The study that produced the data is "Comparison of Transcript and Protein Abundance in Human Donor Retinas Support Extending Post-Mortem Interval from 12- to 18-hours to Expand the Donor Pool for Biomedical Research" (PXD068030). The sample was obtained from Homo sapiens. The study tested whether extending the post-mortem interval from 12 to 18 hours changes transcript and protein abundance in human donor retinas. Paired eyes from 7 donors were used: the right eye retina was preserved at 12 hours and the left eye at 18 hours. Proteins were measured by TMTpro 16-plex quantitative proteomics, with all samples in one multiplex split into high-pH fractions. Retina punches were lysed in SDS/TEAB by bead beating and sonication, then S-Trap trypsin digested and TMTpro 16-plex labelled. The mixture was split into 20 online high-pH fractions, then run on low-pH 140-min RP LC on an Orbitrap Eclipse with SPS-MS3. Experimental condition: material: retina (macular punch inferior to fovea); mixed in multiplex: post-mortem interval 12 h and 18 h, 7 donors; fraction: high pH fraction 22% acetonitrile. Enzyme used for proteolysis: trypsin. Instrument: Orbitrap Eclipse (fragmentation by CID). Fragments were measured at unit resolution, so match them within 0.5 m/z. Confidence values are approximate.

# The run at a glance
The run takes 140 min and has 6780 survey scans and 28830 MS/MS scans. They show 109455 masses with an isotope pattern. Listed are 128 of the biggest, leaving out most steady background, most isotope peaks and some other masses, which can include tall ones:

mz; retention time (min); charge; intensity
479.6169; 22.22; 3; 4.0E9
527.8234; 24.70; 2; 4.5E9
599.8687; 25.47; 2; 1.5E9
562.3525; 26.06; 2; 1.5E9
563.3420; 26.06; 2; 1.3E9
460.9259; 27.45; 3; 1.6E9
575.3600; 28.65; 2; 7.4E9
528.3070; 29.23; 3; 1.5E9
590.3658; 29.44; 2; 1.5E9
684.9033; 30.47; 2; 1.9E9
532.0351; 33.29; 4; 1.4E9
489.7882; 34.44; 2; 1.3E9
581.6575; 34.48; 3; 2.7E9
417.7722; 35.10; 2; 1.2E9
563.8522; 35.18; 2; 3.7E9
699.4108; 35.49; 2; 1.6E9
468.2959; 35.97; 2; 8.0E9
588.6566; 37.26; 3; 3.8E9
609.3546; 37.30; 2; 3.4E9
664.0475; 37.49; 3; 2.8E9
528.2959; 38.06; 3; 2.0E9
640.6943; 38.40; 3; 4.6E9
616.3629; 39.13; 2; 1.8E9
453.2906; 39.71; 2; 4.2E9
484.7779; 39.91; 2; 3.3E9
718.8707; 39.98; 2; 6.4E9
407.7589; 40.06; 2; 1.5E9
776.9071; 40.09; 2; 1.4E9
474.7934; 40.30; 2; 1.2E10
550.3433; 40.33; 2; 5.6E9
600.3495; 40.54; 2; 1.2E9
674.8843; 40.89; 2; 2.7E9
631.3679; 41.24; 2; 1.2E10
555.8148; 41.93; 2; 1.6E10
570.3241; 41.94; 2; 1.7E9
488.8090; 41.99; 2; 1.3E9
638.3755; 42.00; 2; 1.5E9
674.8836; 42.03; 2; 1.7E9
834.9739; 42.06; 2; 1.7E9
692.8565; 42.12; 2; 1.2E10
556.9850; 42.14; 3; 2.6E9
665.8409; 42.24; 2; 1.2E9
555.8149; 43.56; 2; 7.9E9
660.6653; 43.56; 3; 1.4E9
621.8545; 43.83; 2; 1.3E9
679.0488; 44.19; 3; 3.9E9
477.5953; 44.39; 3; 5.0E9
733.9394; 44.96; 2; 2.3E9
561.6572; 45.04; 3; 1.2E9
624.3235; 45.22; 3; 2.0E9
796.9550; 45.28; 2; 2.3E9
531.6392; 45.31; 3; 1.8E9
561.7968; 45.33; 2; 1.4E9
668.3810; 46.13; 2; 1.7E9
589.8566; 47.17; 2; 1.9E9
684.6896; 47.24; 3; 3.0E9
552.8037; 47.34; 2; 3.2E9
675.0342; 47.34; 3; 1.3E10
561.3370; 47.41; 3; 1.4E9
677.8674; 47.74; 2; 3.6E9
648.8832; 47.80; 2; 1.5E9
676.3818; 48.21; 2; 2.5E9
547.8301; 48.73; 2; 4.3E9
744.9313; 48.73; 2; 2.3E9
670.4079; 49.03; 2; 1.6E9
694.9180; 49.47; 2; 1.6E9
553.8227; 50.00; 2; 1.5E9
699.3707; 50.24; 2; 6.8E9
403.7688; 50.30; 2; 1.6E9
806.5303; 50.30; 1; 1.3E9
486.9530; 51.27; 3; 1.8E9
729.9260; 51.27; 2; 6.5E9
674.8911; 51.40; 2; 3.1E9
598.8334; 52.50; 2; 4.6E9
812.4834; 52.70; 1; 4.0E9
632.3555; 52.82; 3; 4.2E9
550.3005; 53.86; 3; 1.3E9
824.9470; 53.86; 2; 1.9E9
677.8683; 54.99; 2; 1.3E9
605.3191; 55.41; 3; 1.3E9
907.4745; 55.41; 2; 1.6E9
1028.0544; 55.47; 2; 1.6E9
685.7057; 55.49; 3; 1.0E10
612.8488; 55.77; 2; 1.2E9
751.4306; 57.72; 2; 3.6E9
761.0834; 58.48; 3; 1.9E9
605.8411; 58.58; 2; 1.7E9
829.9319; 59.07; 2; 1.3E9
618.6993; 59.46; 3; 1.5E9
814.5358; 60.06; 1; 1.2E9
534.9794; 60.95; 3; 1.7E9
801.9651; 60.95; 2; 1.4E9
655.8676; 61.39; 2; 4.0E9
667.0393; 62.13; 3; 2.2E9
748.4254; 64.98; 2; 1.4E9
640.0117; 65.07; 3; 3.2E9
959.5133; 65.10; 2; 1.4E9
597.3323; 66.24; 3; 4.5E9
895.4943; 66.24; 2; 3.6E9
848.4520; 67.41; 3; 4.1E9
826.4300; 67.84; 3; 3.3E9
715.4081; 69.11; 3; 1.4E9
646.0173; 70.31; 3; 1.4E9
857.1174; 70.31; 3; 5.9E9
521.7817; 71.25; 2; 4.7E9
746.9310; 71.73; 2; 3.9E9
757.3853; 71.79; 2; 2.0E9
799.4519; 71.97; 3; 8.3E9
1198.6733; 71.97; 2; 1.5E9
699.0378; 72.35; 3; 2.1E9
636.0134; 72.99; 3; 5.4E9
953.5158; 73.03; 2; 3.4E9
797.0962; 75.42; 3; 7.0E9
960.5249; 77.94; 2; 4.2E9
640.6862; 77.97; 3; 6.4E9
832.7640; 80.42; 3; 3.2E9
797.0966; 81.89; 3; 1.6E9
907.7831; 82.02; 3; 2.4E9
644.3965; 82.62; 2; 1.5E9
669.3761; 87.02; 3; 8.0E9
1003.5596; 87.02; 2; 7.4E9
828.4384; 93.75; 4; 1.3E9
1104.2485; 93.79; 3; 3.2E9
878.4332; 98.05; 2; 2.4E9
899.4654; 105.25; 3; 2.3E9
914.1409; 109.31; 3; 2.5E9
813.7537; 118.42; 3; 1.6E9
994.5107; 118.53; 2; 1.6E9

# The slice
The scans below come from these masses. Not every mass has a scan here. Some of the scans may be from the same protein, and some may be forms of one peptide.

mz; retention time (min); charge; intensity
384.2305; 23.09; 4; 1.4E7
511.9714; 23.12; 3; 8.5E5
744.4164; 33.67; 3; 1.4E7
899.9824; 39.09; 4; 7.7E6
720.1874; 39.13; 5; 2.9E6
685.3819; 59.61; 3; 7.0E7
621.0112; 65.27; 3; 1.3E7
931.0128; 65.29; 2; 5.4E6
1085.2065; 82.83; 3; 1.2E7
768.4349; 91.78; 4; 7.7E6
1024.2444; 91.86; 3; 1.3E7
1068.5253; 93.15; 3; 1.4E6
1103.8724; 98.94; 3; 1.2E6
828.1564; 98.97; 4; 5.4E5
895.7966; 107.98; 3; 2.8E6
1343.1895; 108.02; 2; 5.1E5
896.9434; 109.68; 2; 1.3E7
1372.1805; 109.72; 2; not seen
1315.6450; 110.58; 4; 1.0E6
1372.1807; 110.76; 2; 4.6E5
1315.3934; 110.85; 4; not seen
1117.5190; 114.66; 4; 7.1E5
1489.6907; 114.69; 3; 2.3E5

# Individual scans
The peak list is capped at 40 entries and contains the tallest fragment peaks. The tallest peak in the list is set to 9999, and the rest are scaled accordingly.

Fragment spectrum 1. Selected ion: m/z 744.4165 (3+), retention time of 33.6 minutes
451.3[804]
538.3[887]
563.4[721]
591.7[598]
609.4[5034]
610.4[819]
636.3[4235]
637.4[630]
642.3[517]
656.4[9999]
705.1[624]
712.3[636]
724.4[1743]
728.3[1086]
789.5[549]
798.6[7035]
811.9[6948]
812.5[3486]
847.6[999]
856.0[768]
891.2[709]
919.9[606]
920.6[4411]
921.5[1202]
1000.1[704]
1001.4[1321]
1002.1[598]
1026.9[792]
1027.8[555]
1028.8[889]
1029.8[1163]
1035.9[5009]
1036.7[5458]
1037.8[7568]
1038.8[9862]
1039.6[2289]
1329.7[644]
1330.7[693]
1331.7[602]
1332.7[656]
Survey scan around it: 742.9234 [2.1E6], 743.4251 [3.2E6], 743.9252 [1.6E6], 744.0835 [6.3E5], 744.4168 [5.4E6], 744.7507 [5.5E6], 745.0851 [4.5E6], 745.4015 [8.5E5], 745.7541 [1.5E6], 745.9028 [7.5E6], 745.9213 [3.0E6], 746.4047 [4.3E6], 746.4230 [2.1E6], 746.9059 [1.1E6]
Interpreted peaks:
  451.3 y1+ +K(tmtpro)
  538.3 y2+ +S
  609.4 y3+ +A
  724.4 y4+ +D
  798.6 y10++
  856.0 y11++ +N(deam)
  636.3 b3+ +(tmtpro)-SEN(deam)
  563.4 b5++ +GK(tmtpro)
  591.7 b6++ +G
  656.4 b7++ +E
  705.1 b8++ +P
  811.9 b10++ +VD
  847.6 b11++ +A
  891.2 b12++ +S
  789.5 y10-H2O++
  920.6 y6+ or y12++
  610.4 y3+ isotope
  637.4 b3+ isotope
Suggested sequence: (tmtpro)-SEN(deam)GK(tmtpro)GEPVDASK(tmtpro), 0.98
Protein: APC membrane recruitment protein 2 (AMER2, Q8N7J2)

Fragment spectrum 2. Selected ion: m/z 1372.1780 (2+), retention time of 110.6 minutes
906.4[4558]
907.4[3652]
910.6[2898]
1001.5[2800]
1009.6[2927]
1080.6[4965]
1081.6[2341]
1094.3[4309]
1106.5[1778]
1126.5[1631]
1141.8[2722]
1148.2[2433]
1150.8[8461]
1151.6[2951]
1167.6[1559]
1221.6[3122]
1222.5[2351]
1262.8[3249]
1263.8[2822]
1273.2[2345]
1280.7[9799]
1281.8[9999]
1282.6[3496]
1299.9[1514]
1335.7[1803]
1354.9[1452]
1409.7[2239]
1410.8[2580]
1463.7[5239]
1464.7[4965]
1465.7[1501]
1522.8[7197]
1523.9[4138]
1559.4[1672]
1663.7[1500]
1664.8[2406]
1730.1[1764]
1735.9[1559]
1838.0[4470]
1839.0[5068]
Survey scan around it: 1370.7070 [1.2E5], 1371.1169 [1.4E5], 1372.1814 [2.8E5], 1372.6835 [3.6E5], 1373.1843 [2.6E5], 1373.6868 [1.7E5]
Interpreted peaks:
  906.4 y7+
  1106.5 y9+ +SL
  1221.6 y10+ +D
  1463.7 y12+ +EI
  1663.7 y14+ +SI
  1009.6 b7+
  1080.6 b8+ +A
  1167.6 b9+ +S
  1280.7 b10+ +I
  1409.7 b11+ +E
  1522.8 b12+ +I
  1838.0 b15+ +DSL
  1001.5 y8-H2O+
  1262.8 b10-H2O+
  1081.6 b8+ isotope
  1222.5 y10+ isotope
  1263.8 b10-H2O+ isotope
  1464.7 y12+ isotope
  1523.9 b12+ isotope
  1839.0 b15+ isotope
Suggested sequence: (tmtpro)-TLSSSTQASIEIDSLYEGIDFY, 0.90
Protein: Heat shock cognate 71 kDa protein (HSPA8, P11142)

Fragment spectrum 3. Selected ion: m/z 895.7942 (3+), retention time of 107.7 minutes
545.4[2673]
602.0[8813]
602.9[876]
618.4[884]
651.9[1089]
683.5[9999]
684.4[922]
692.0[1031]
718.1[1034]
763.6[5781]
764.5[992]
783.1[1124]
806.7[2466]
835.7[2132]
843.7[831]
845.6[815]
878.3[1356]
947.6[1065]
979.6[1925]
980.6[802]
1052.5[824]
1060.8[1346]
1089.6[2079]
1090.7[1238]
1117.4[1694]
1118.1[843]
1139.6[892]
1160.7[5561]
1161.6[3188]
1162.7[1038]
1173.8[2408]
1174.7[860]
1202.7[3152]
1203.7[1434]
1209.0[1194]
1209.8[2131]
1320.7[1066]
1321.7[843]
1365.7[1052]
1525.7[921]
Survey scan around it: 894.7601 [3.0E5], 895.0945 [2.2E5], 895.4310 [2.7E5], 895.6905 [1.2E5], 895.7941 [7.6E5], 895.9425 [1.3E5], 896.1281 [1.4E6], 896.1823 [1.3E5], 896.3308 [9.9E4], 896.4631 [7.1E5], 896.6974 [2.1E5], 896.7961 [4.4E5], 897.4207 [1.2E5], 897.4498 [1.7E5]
Interpreted peaks:
  1160.7 y11+
  1320.7 y12+ +C(cam)
  618.4 b3+ +(tmtpro)-EAI
  845.6 b5+ +LN
  1089.6 b7+ +DE
  545.4 b7++
  1202.7 b8+ +I
  602.0 b8++
  1365.7 b9+ +Y
  683.5 b9++
  1525.7 b10+ +C(cam)
  763.6 b10++
  1060.8 b16++
  1117.4 b17++ +L
  1173.8 b18++ +L
  1209.0 b19++ +A
  1090.7 b7+ isotope
  1161.6 y11+ isotope
  1203.7 b8+ isotope
  1321.7 y12+ isotope
Suggested sequence: (tmtpro)-EAILNDEIYC(cam)PPETAVLLASY, 0.90
Protein: Radixin (RDX, P35241)

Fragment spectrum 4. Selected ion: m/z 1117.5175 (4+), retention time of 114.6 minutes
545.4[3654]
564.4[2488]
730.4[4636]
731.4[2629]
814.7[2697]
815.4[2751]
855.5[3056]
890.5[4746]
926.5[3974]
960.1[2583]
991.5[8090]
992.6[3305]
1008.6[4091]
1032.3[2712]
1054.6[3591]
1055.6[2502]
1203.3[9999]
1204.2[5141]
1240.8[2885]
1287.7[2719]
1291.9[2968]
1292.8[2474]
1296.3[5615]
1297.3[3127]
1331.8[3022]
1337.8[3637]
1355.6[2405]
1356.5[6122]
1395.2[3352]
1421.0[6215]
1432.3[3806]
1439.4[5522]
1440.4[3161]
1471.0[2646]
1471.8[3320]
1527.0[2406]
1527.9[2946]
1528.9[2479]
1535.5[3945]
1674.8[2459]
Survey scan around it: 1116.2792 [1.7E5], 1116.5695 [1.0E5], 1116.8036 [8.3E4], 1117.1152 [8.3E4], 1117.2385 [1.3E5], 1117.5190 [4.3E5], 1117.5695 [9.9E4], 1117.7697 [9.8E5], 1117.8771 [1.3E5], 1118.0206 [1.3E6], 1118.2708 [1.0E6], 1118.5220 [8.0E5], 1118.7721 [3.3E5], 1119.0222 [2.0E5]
Interpreted peaks:
  545.4 y5+
  730.4 y7+ +GQ
  890.5 y8+ +C(cam)
  991.5 y9+ +T
  1032.3 y18++
  1291.9 y22++
  1355.6 y23++ +Q
  1471.0 y25++ +TE
  1535.5 y26++ +E
  564.4 b3+ +(tmtpro)-STA
  855.5 b6+ +SGF
  926.5 b7+ +A
  1054.6 b9+ +GA
  1240.8 b11+ +AD
  1527.9 b14+ +SAE
  1203.3 b21++
  1296.3 b22++ +W
  1439.4 b25++ +SQA
  731.4 y7+ isotope
  992.6 y9+ isotope
  1055.6 b9+ isotope
  1528.9 b14+ isotope
Suggested sequence: (tmtpro)-STASGFAGAADSAETEQEENFWSQALEDLETC(cam)GQSGILR, 0.90
Protein: Glutamate receptor-interacting protein 1 (GRIP1, Q9Y3R0)

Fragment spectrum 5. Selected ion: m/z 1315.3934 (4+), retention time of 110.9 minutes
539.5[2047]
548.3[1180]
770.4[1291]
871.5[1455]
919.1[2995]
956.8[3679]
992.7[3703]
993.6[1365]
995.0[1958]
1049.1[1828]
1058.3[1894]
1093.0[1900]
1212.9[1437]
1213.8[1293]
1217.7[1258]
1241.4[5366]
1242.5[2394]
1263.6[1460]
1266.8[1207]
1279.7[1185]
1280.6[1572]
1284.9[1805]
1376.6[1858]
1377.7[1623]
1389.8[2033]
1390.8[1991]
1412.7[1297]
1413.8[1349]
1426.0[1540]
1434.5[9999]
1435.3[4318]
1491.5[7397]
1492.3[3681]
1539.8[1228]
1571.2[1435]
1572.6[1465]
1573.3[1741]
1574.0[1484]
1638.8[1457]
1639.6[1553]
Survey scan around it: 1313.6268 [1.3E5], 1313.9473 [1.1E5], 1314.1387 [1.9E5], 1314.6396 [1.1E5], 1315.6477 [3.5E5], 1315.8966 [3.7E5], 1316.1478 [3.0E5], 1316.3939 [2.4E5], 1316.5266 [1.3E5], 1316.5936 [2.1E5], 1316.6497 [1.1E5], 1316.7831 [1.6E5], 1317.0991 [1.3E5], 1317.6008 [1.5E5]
Interpreted peaks:
  548.3 y2+ +PK(tmtpro)
  539.5 y4++ +PK(tmtpro)
  1212.9 y16++
  1241.4 y17++ +G
  1284.9 y18++ +S
  1434.5 y21++ +PSD
  956.8 y21+++
  1491.5 y22++ +N
  1573.3 y23++ +Y
  1049.1 y23+++
  1638.8 y24++ +M
  1263.6 b8+
  1376.6 b9+ +L
  1539.8 b10+ +Y
  770.4 b10++
  871.5 b12++ +DS
  992.7 b14++ +LE
  1389.8 b21++
  1279.7 b19-H2O++
  1377.7 b9+ isotope
Suggested sequence: (tmtpro)-EVEEDLDELYDSLEMYNPSDSGPEMEETESILSTPK(tmtpro)PK(tmtpro), 0.90
Protein: Phosphofurin acidic cluster sorting protein 1 (PACS1, Q6VY07)

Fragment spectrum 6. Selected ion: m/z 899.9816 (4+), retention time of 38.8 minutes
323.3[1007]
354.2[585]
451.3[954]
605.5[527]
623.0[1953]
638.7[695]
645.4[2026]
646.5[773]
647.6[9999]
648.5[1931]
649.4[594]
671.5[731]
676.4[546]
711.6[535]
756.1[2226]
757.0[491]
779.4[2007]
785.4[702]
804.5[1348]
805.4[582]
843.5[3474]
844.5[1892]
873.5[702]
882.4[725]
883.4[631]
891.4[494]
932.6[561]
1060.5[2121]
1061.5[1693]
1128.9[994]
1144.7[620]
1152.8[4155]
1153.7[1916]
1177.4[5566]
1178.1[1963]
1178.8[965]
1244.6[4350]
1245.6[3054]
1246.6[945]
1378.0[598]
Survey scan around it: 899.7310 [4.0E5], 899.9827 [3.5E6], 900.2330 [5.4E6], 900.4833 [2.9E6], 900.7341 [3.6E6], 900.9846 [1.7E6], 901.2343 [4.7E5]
Interpreted peaks:
  451.3 y1+ +K(tmtpro)
  645.4 y3+ +PP
  323.3 y3++
  843.5 y5+ +PT
  647.6 y9++
  711.6 y10++ +Q
  1128.9 y17++
  1177.4 y18++ +P
  605.5 b4+
  676.4 b5+ +A
  804.5 b6+ +Q
  891.4 b7+ +S
  1244.6 b10+ +PQQ
  623.0 b10++
  671.5 b11++ +P
  1152.8 b19++
  1178.8 y8-H2O+
  873.5 b7-H2O+
  646.5 y3+ isotope
  805.4 b6+ isotope
  844.5 y5+ isotope
  1245.6 b10+ isotope
Suggested sequence: (tmtpro)-GSGVAQSPQQPPPQQQQQQPPQQPTPPK(tmtpro), 0.90
Protein: Phosphofurin acidic cluster sorting protein 1 (PACS1, Q6VY07)

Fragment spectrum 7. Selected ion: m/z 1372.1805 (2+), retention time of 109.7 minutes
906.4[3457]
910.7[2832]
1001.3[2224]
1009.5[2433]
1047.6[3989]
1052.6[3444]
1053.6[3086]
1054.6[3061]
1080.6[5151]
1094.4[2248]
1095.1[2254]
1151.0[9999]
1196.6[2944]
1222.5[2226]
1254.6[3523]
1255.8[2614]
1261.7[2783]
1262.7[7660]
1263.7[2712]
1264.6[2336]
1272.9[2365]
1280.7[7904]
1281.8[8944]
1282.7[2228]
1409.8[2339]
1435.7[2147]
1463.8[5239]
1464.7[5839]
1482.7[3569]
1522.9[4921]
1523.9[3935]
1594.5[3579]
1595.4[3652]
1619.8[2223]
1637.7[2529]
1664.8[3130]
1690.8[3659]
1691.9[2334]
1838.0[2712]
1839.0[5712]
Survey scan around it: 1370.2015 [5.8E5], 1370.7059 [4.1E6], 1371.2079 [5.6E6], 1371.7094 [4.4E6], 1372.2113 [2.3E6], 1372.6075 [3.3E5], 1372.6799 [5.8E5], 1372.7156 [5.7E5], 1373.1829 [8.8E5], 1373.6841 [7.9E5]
The same precursor as scan 2. Recurring here: that scan's b7+, b8+, b10+, b11+, b12+, b15+, y7+ and y12+.
Interpreted peaks:
  906.4 y7+
  1463.8 y12+
  1009.5 b7+
  1080.6 b8+ +A
  1280.7 b10+ +SI
  1409.8 b11+ +E
  1522.9 b12+ +I
  1637.7 b13+ +D
  1838.0 b15+ +SL
  1262.7 b10-H2O+
  1619.8 b13-H2O+
  1052.6 a8+
  1464.7 y12+ isotope
  1523.9 b12+ isotope
Suggested sequence: (tmtpro)-TLSSSTQASIEIDSLYEGIDFY, 0.90
Protein: Heat shock cognate 71 kDa protein (HSPA8, P11142)

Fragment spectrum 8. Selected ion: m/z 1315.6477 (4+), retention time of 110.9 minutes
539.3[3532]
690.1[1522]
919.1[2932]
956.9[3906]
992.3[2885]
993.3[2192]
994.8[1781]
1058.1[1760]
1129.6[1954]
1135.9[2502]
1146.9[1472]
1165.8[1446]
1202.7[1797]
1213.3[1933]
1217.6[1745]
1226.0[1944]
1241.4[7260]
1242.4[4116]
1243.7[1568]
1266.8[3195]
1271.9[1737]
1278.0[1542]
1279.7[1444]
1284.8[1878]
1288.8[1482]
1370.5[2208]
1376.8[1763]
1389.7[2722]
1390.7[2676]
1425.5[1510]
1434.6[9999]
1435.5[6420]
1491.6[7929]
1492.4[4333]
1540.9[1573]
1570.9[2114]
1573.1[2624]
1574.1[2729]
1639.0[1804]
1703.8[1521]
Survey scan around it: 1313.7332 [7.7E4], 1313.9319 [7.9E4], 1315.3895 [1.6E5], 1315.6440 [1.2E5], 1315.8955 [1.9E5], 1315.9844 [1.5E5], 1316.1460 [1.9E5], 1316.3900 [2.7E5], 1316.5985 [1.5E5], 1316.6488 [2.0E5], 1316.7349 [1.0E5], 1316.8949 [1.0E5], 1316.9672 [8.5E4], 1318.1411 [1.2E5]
Interpreted peaks:
  539.3 y4++
  690.1 y7++ +LST
  1241.4 y17++
  1284.8 y18++ +S
  1434.6 y21++ +PSD
  956.9 y21+++
  1491.6 y22++ +N
  994.8 y22+++
  1573.1 y23++ +Y
  1135.9 y25+++ +EM
  1058.1 b15++
  1288.8 b19++
  1389.7 b21++ +DS
  1279.7 b19-H2O++
  1376.8 b9+ or y20-H2O++
Suggested sequence: (tmtpro)-EVEEDLDELYDSLEMYNPSDSGPEMEETESILSTPK(tmtpro)PK(tmtpro) selected as M+1, 0.85
Protein: Phosphofurin acidic cluster sorting protein 1 (PACS1, Q6VY07)

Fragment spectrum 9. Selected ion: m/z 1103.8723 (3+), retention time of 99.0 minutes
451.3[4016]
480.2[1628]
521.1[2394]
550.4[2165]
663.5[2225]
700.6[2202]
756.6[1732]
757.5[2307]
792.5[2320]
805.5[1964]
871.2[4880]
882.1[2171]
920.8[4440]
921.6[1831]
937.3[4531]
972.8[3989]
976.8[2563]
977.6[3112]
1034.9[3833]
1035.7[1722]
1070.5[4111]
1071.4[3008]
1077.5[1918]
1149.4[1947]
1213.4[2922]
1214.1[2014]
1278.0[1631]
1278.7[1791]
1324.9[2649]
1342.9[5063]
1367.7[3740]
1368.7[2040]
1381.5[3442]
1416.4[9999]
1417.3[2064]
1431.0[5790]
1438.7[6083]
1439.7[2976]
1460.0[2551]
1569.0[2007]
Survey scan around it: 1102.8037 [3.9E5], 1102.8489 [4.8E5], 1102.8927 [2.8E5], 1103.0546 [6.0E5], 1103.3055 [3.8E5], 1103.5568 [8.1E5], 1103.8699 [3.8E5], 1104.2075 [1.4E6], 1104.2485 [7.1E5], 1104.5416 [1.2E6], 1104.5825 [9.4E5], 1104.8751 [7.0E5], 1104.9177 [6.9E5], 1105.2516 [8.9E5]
Interpreted peaks:
  480.2 y4+
  756.6 y6+ +EF
  1070.5 y9+ +GQE
  700.6 b9++
  871.2 b12++ +ILD
  920.8 b13++ +V
  976.8 b14++ +L
  1034.9 b15++ +D
  1149.4 b18++ +TAG
  1213.4 b19++ +Q
  1278.0 b20++ +E
  1071.4 y9+ isotope
Suggested sequence: (tmtpro)-HTEIDNQWAILDVLDTAGQEEFSAM(ox)R, 0.90
Protein: Ras-related protein M-Ras (MRAS, O14807)

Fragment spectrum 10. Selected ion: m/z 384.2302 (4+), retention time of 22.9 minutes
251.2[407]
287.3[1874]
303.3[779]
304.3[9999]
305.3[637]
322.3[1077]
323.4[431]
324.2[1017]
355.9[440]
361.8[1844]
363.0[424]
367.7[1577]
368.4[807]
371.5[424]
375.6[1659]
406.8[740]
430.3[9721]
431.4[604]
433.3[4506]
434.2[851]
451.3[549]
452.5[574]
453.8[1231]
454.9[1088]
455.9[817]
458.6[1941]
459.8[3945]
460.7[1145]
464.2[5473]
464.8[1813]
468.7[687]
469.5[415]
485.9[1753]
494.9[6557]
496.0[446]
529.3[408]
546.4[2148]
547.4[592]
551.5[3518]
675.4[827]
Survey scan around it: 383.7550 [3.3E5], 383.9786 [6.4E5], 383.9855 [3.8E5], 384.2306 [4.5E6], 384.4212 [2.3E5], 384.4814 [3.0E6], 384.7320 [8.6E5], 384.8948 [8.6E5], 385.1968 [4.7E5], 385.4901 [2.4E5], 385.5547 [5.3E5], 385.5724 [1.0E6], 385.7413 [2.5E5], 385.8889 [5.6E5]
Interpreted peaks:
  304.3 y2++ +K(tmtpro)R
  361.8 y3++ +D
  430.3 y4++ +H
  287.3 y4+++
  494.9 y5++ +E
  551.5 y6++ +I
  433.3 b1+ +(tmtpro)-Q
  546.4 b2+ +I
  675.4 b3+ +E
  406.8 b4++ +H
  464.2 b5++ +D
  485.9 y5-H2O++
  529.3 b2-NH3+
  434.2 b1+ isotope
  547.4 b2+ isotope
Suggested sequence: (tmtpro)-QIEHDK(tmtpro)R, 0.98
Protein: Rap1 GTPase-GDP dissociation stimulator 1 (RAP1GDS1, P52306)

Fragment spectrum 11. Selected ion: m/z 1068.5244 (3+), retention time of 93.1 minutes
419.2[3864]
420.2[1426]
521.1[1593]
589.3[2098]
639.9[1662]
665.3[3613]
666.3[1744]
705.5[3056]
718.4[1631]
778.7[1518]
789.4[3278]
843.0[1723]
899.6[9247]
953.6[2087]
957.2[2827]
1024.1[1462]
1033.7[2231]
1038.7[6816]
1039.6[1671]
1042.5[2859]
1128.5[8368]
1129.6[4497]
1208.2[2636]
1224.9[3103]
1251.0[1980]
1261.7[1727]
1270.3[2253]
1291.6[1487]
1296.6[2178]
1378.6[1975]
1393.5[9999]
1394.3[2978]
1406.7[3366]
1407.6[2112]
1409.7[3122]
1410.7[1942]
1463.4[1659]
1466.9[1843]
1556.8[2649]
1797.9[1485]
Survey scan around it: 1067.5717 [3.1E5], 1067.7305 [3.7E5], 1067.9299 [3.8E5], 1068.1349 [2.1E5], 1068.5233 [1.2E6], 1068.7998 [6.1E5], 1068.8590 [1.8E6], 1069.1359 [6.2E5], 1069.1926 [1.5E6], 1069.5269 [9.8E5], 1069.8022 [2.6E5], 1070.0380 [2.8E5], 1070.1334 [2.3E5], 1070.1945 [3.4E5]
Interpreted peaks:
  419.2 y3+ +M(ox)PR
  589.3 y5+ +GI
  718.4 y6+ +E
  789.4 y7+ +A
  1128.5 y10+ +PEI
  1291.6 y11+ +Y
  1406.7 y12+ +D
  1296.6 b9+
  1409.7 b10+ +L
  705.5 b10++
  1556.8 b11+ +F
  843.0 b12++ +Q
  1797.9 b13+ +I
  899.6 b13++
  957.2 b14++ +D
  1038.7 b15++ +Y
  1208.2 b18++ +PEI
  1393.5 b22++
  1466.9 b23++ +M(ox)
  1129.6 y10+ isotope
  1407.6 y12+ isotope
  1410.7 b10+ isotope
Suggested sequence: (tmtpro)-DSEM(ox)GQQSLLFQIDYPEIAEGIM(ox)PR, 0.90
Protein: Splicing factor 3A subunit 2 (SF3A2, Q15428)

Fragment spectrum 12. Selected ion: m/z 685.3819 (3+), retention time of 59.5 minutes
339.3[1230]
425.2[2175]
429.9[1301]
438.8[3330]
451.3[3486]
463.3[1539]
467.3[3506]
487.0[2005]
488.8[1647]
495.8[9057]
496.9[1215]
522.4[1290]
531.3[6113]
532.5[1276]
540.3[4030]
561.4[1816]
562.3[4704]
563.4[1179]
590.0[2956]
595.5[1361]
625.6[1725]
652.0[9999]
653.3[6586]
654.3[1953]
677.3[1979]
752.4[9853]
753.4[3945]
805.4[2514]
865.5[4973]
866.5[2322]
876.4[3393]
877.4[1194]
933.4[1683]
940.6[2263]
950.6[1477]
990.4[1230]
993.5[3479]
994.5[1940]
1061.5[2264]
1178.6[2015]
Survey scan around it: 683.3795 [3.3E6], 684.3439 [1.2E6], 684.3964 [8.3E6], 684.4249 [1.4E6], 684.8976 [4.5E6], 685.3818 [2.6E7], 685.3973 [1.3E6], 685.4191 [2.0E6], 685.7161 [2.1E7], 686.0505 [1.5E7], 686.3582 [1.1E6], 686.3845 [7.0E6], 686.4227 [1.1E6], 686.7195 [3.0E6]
Interpreted peaks:
  425.2 y3+ +HLR
  540.3 y4+ +D
  653.3 y5+ +I
  752.4 y6+ +V
  865.5 y7+ +I
  993.5 y8+ +Q
  561.4 y10++ +GA
  1178.6 y11+ +G
  590.0 y11++
  625.6 y12++ +A
  463.3 b2+ +(tmtpro)-SA
  562.3 b3+ +V
  677.3 b4+ +D
  339.3 b4++
  805.4 b5+ +Q
  876.4 b6+ +A
  933.4 b7+ +G
  990.4 b8+ +G
  495.8 b8++
  1061.5 b9+ +A
  531.3 b9++
  595.5 b10++ +Q
  652.0 b11++ +I
  940.6 b16++
  522.4 b9-H2O++
  563.4 b3+ isotope
  654.3 y5+ isotope
  753.4 y6+ isotope
  866.5 y7+ isotope
  877.4 b6+ isotope
  994.5 y8+ isotope
Suggested sequence: (tmtpro)-SAVDQAGGAQIVIDHLR, 0.99
Protein: Rap1 GTPase-GDP dissociation stimulator 1 (RAP1GDS1, P52306)

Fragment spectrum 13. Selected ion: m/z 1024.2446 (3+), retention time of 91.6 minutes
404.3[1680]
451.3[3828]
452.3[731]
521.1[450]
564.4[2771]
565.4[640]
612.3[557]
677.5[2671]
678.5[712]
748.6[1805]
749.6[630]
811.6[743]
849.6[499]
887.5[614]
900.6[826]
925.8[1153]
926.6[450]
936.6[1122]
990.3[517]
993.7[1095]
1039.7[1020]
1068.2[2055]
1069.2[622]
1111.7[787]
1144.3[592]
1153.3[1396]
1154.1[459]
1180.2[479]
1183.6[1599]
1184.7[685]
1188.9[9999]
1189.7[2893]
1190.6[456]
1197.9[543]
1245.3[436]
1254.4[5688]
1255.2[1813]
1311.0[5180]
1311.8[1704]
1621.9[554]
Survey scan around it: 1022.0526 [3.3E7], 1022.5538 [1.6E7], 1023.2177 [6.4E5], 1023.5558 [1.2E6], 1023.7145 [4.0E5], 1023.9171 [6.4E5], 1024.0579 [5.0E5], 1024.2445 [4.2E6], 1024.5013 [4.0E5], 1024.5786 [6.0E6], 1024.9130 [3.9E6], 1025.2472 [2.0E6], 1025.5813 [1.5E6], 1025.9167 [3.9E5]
Interpreted peaks:
  451.3 y1+ +K(tmtpro)
  564.4 y2+ +L
  677.5 y3+ +L
  748.6 y4+ +A
  849.6 y5+ +T
  936.6 y6+ +S
  993.7 y7+ +G
  404.3 b1+ +(tmtpro)-V
  887.5 b6+
  1183.6 b9+ +QPA
  1621.9 b13+
  811.6 b13++
  925.8 b15++ +EV
  990.3 b16++ +E
  1039.7 b17++ +V
  1068.2 b18++ +G
  1111.7 b19++ +S
  1254.4 b22++ +TAL
  1311.0 b23++ +L
  1153.3 b20-H2O++
  1188.9 b21-H2O++
  1245.3 b22-H2O++
  452.3 y1+ isotope
  565.4 y2+ isotope
  678.5 y3+ isotope
  749.6 y4+ isotope
  1184.7 b9+ isotope
Suggested sequence: (tmtpro)-VPGEAEQPAPELVEVEVGSTALLK(tmtpro), 0.90
Protein: Cell surface glycoprotein MUC18 (MCAM, P43121)

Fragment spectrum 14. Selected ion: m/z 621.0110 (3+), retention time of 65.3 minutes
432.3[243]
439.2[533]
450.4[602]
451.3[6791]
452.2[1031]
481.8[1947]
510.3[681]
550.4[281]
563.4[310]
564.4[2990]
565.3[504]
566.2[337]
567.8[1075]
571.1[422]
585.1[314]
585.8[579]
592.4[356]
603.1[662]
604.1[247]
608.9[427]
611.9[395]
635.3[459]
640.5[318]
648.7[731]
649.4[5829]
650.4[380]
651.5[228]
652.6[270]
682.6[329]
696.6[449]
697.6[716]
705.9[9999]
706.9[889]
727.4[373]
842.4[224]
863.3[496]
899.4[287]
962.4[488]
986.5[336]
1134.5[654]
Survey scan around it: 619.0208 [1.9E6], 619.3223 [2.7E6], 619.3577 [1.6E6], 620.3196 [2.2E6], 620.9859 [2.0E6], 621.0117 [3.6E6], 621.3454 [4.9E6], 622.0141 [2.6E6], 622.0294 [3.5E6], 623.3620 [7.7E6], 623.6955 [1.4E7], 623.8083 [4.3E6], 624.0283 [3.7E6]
Interpreted peaks:
  451.3 y1+ +K(tmtpro)
  564.4 y2+ +I
  727.4 y3+ +Y
  842.4 y4+ +D
  450.4 y5++ +G
  635.3 b3+ +(tmtpro)-SDQ
  863.3 b5+ +LD
  432.3 b5++
  962.4 b6+ +V
  481.8 b6++
  510.3 b7++ +G
  1134.5 b8+ +D
  567.8 b8++
  649.4 b9++ +Y
  705.9 b10++ +I
  452.2 y1+ isotope
  565.3 y2+ isotope
Suggested sequence: (tmtpro)-SDQLDVGDYIK(tmtpro), 0.99
Protein: Glutamate receptor-interacting protein 1 (GRIP1, Q9Y3R0)

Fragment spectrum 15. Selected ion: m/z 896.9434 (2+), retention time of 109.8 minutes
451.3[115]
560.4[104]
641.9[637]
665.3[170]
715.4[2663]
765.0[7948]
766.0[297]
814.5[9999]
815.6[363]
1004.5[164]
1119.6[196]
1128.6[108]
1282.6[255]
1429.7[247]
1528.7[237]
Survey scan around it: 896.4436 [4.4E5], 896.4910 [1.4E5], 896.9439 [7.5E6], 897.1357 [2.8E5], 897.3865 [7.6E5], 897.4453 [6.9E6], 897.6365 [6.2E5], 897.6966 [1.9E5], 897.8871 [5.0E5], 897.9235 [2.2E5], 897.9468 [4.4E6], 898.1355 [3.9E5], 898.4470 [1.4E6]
Interpreted peaks:
  1128.6 y9+
  665.3 b3+ +(tmtpro)-EAC(cam)
  1004.5 b6+ +PEL
  1119.6 b7+ +D
  1282.6 b8+ +Y
  1429.7 b9+ +F
  715.4 b9++
  1528.7 b10+ +V
Suggested sequence: (tmtpro)-EAC(cam)PELDYFVVF, 0.90
Protein: Fatty acid synthase (FASN, P49327)

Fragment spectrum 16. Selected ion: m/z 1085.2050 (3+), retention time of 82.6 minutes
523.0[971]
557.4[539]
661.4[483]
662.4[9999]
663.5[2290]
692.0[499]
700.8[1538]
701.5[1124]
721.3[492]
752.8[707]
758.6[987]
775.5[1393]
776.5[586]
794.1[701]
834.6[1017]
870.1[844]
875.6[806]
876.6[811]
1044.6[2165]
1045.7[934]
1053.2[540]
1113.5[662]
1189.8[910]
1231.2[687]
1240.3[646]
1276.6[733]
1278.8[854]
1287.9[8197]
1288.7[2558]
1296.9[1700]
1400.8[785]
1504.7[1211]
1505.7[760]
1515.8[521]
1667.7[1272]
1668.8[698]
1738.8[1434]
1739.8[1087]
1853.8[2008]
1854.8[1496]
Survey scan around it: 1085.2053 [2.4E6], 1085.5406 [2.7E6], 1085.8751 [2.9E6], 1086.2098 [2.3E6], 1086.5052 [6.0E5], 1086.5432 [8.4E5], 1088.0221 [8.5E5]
Interpreted peaks:
  662.4 y4+
  775.5 y5+ +L
  876.6 y6+ +T
  1044.6 y8+ +PA
  523.0 y8++
  1400.8 y12+
  700.8 y12++
  1515.8 y13+ +D
  758.6 y13++
  794.1 y14++ +A
  875.6 y15++ +Y
  1113.5 b8+
  1276.6 b9+ +Y
  1504.7 b11+ +DL
  752.8 b11++
  1667.7 b12+ +Y
  834.6 b12++
  1738.8 b13+ +A
  870.1 b13++
  1853.8 b14+ +D
  1189.8 b20++
  1296.9 b22++ +TL
  1053.2 b17-H2O++
  1231.2 b21-H2O++
  1287.9 b22-H2O++
  663.5 y4+ isotope
  776.5 y5+ isotope
  1045.7 y8+ isotope
  1505.7 b11+ isotope
  1668.8 b12+ isotope
  1739.8 b13+ isotope
  1854.8 b14+ isotope
Suggested sequence: (tmtpro)-DSYSGDALYDLYADPDGSPATLPGGK(tmtpro), 0.90
Protein: APC membrane recruitment protein 2 (AMER2, Q8N7J2)

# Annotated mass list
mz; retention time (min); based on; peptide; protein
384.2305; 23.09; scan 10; (tmtpro)-QIEHDK(tmtpro)R; RAP1GDS1
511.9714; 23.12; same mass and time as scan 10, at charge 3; (tmtpro)-QIEHDK(tmtpro)R; RAP1GDS1
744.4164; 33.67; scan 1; (tmtpro)-SEN(deam)GK(tmtpro)GEPVDASK(tmtpro); AMER2
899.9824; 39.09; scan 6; (tmtpro)-GSGVAQSPQQPPPQQQQQQPPQQPTPPK(tmtpro); PACS1
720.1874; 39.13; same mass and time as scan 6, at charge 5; (tmtpro)-GSGVAQSPQQPPPQQQQQQPPQQPTPPK(tmtpro); PACS1
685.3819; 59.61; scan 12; (tmtpro)-SAVDQAGGAQIVIDHLR; RAP1GDS1
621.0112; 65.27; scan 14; (tmtpro)-SDQLDVGDYIK(tmtpro); GRIP1
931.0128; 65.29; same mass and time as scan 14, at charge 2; (tmtpro)-SDQLDVGDYIK(tmtpro); GRIP1
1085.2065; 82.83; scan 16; (tmtpro)-DSYSGDALYDLYADPDGSPATLPGGK(tmtpro); AMER2
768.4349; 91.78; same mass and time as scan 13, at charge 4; (tmtpro)-VPGEAEQPAPELVEVEVGSTALLK(tmtpro); MCAM
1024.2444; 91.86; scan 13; (tmtpro)-VPGEAEQPAPELVEVEVGSTALLK(tmtpro); MCAM
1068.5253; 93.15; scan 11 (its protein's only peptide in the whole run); (tmtpro)-DSEM(ox)GQQSLLFQIDYPEIAEGIM(ox)PR; SF3A2 (rests on one peptide)
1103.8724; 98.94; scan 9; (tmtpro)-HTEIDNQWAILDVLDTAGQEEFSAM(ox)R; MRAS
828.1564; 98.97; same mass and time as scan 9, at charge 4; (tmtpro)-HTEIDNQWAILDVLDTAGQEEFSAM(ox)R; MRAS
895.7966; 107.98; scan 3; (tmtpro)-EAILNDEIYC(cam)PPETAVLLASY; RDX
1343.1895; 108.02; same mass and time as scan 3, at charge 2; (tmtpro)-EAILNDEIYC(cam)PPETAVLLASY; RDX
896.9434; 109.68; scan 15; (tmtpro)-EAC(cam)PELDYFVVF; FASN
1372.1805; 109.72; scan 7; (tmtpro)-TLSSSTQASIEIDSLYEGIDFY; HSPA8
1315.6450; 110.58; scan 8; (tmtpro)-EVEEDLDELYDSLEMYNPSDSGPEMEETESILSTPK(tmtpro)PK(tmtpro) selected as M+1; PACS1
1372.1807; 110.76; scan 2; (tmtpro)-TLSSSTQASIEIDSLYEGIDFY; HSPA8
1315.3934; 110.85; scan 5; (tmtpro)-EVEEDLDELYDSLEMYNPSDSGPEMEETESILSTPK(tmtpro)PK(tmtpro); PACS1
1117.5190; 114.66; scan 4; (tmtpro)-STASGFAGAADSAETEQEENFWSQALEDLETC(cam)GQSGILR; GRIP1
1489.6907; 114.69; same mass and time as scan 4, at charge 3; (tmtpro)-STASGFAGAADSAETEQEENFWSQALEDLETC(cam)GQSGILR; GRIP1

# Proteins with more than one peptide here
- Scans 1 and 16: 2 peptides of APC membrane recruitment protein 2 (AMER2, Q8N7J2). These scans cover residues 173-185 and 548-573 of its 671 residues.
- Scans 4 and 14: 2 peptides of Glutamate receptor-interacting protein 1 (GRIP1, Q9Y3R0). These scans cover residues 92-102 and 870-908 of its 1128 residues.
- Scans 5, 6 and 8: 2 peptides of Phosphofurin acidic cluster sorting protein 1 (PACS1, Q6VY07). These scans cover residues 22-49 and 361-398 of its 963 residues.
- Scans 10 and 12: 2 peptides of Rap1 GTPase-GDP dissociation stimulator 1 (RAP1GDS1, P52306). These scans cover residues 125-141 and 235-241 of its 607 residues.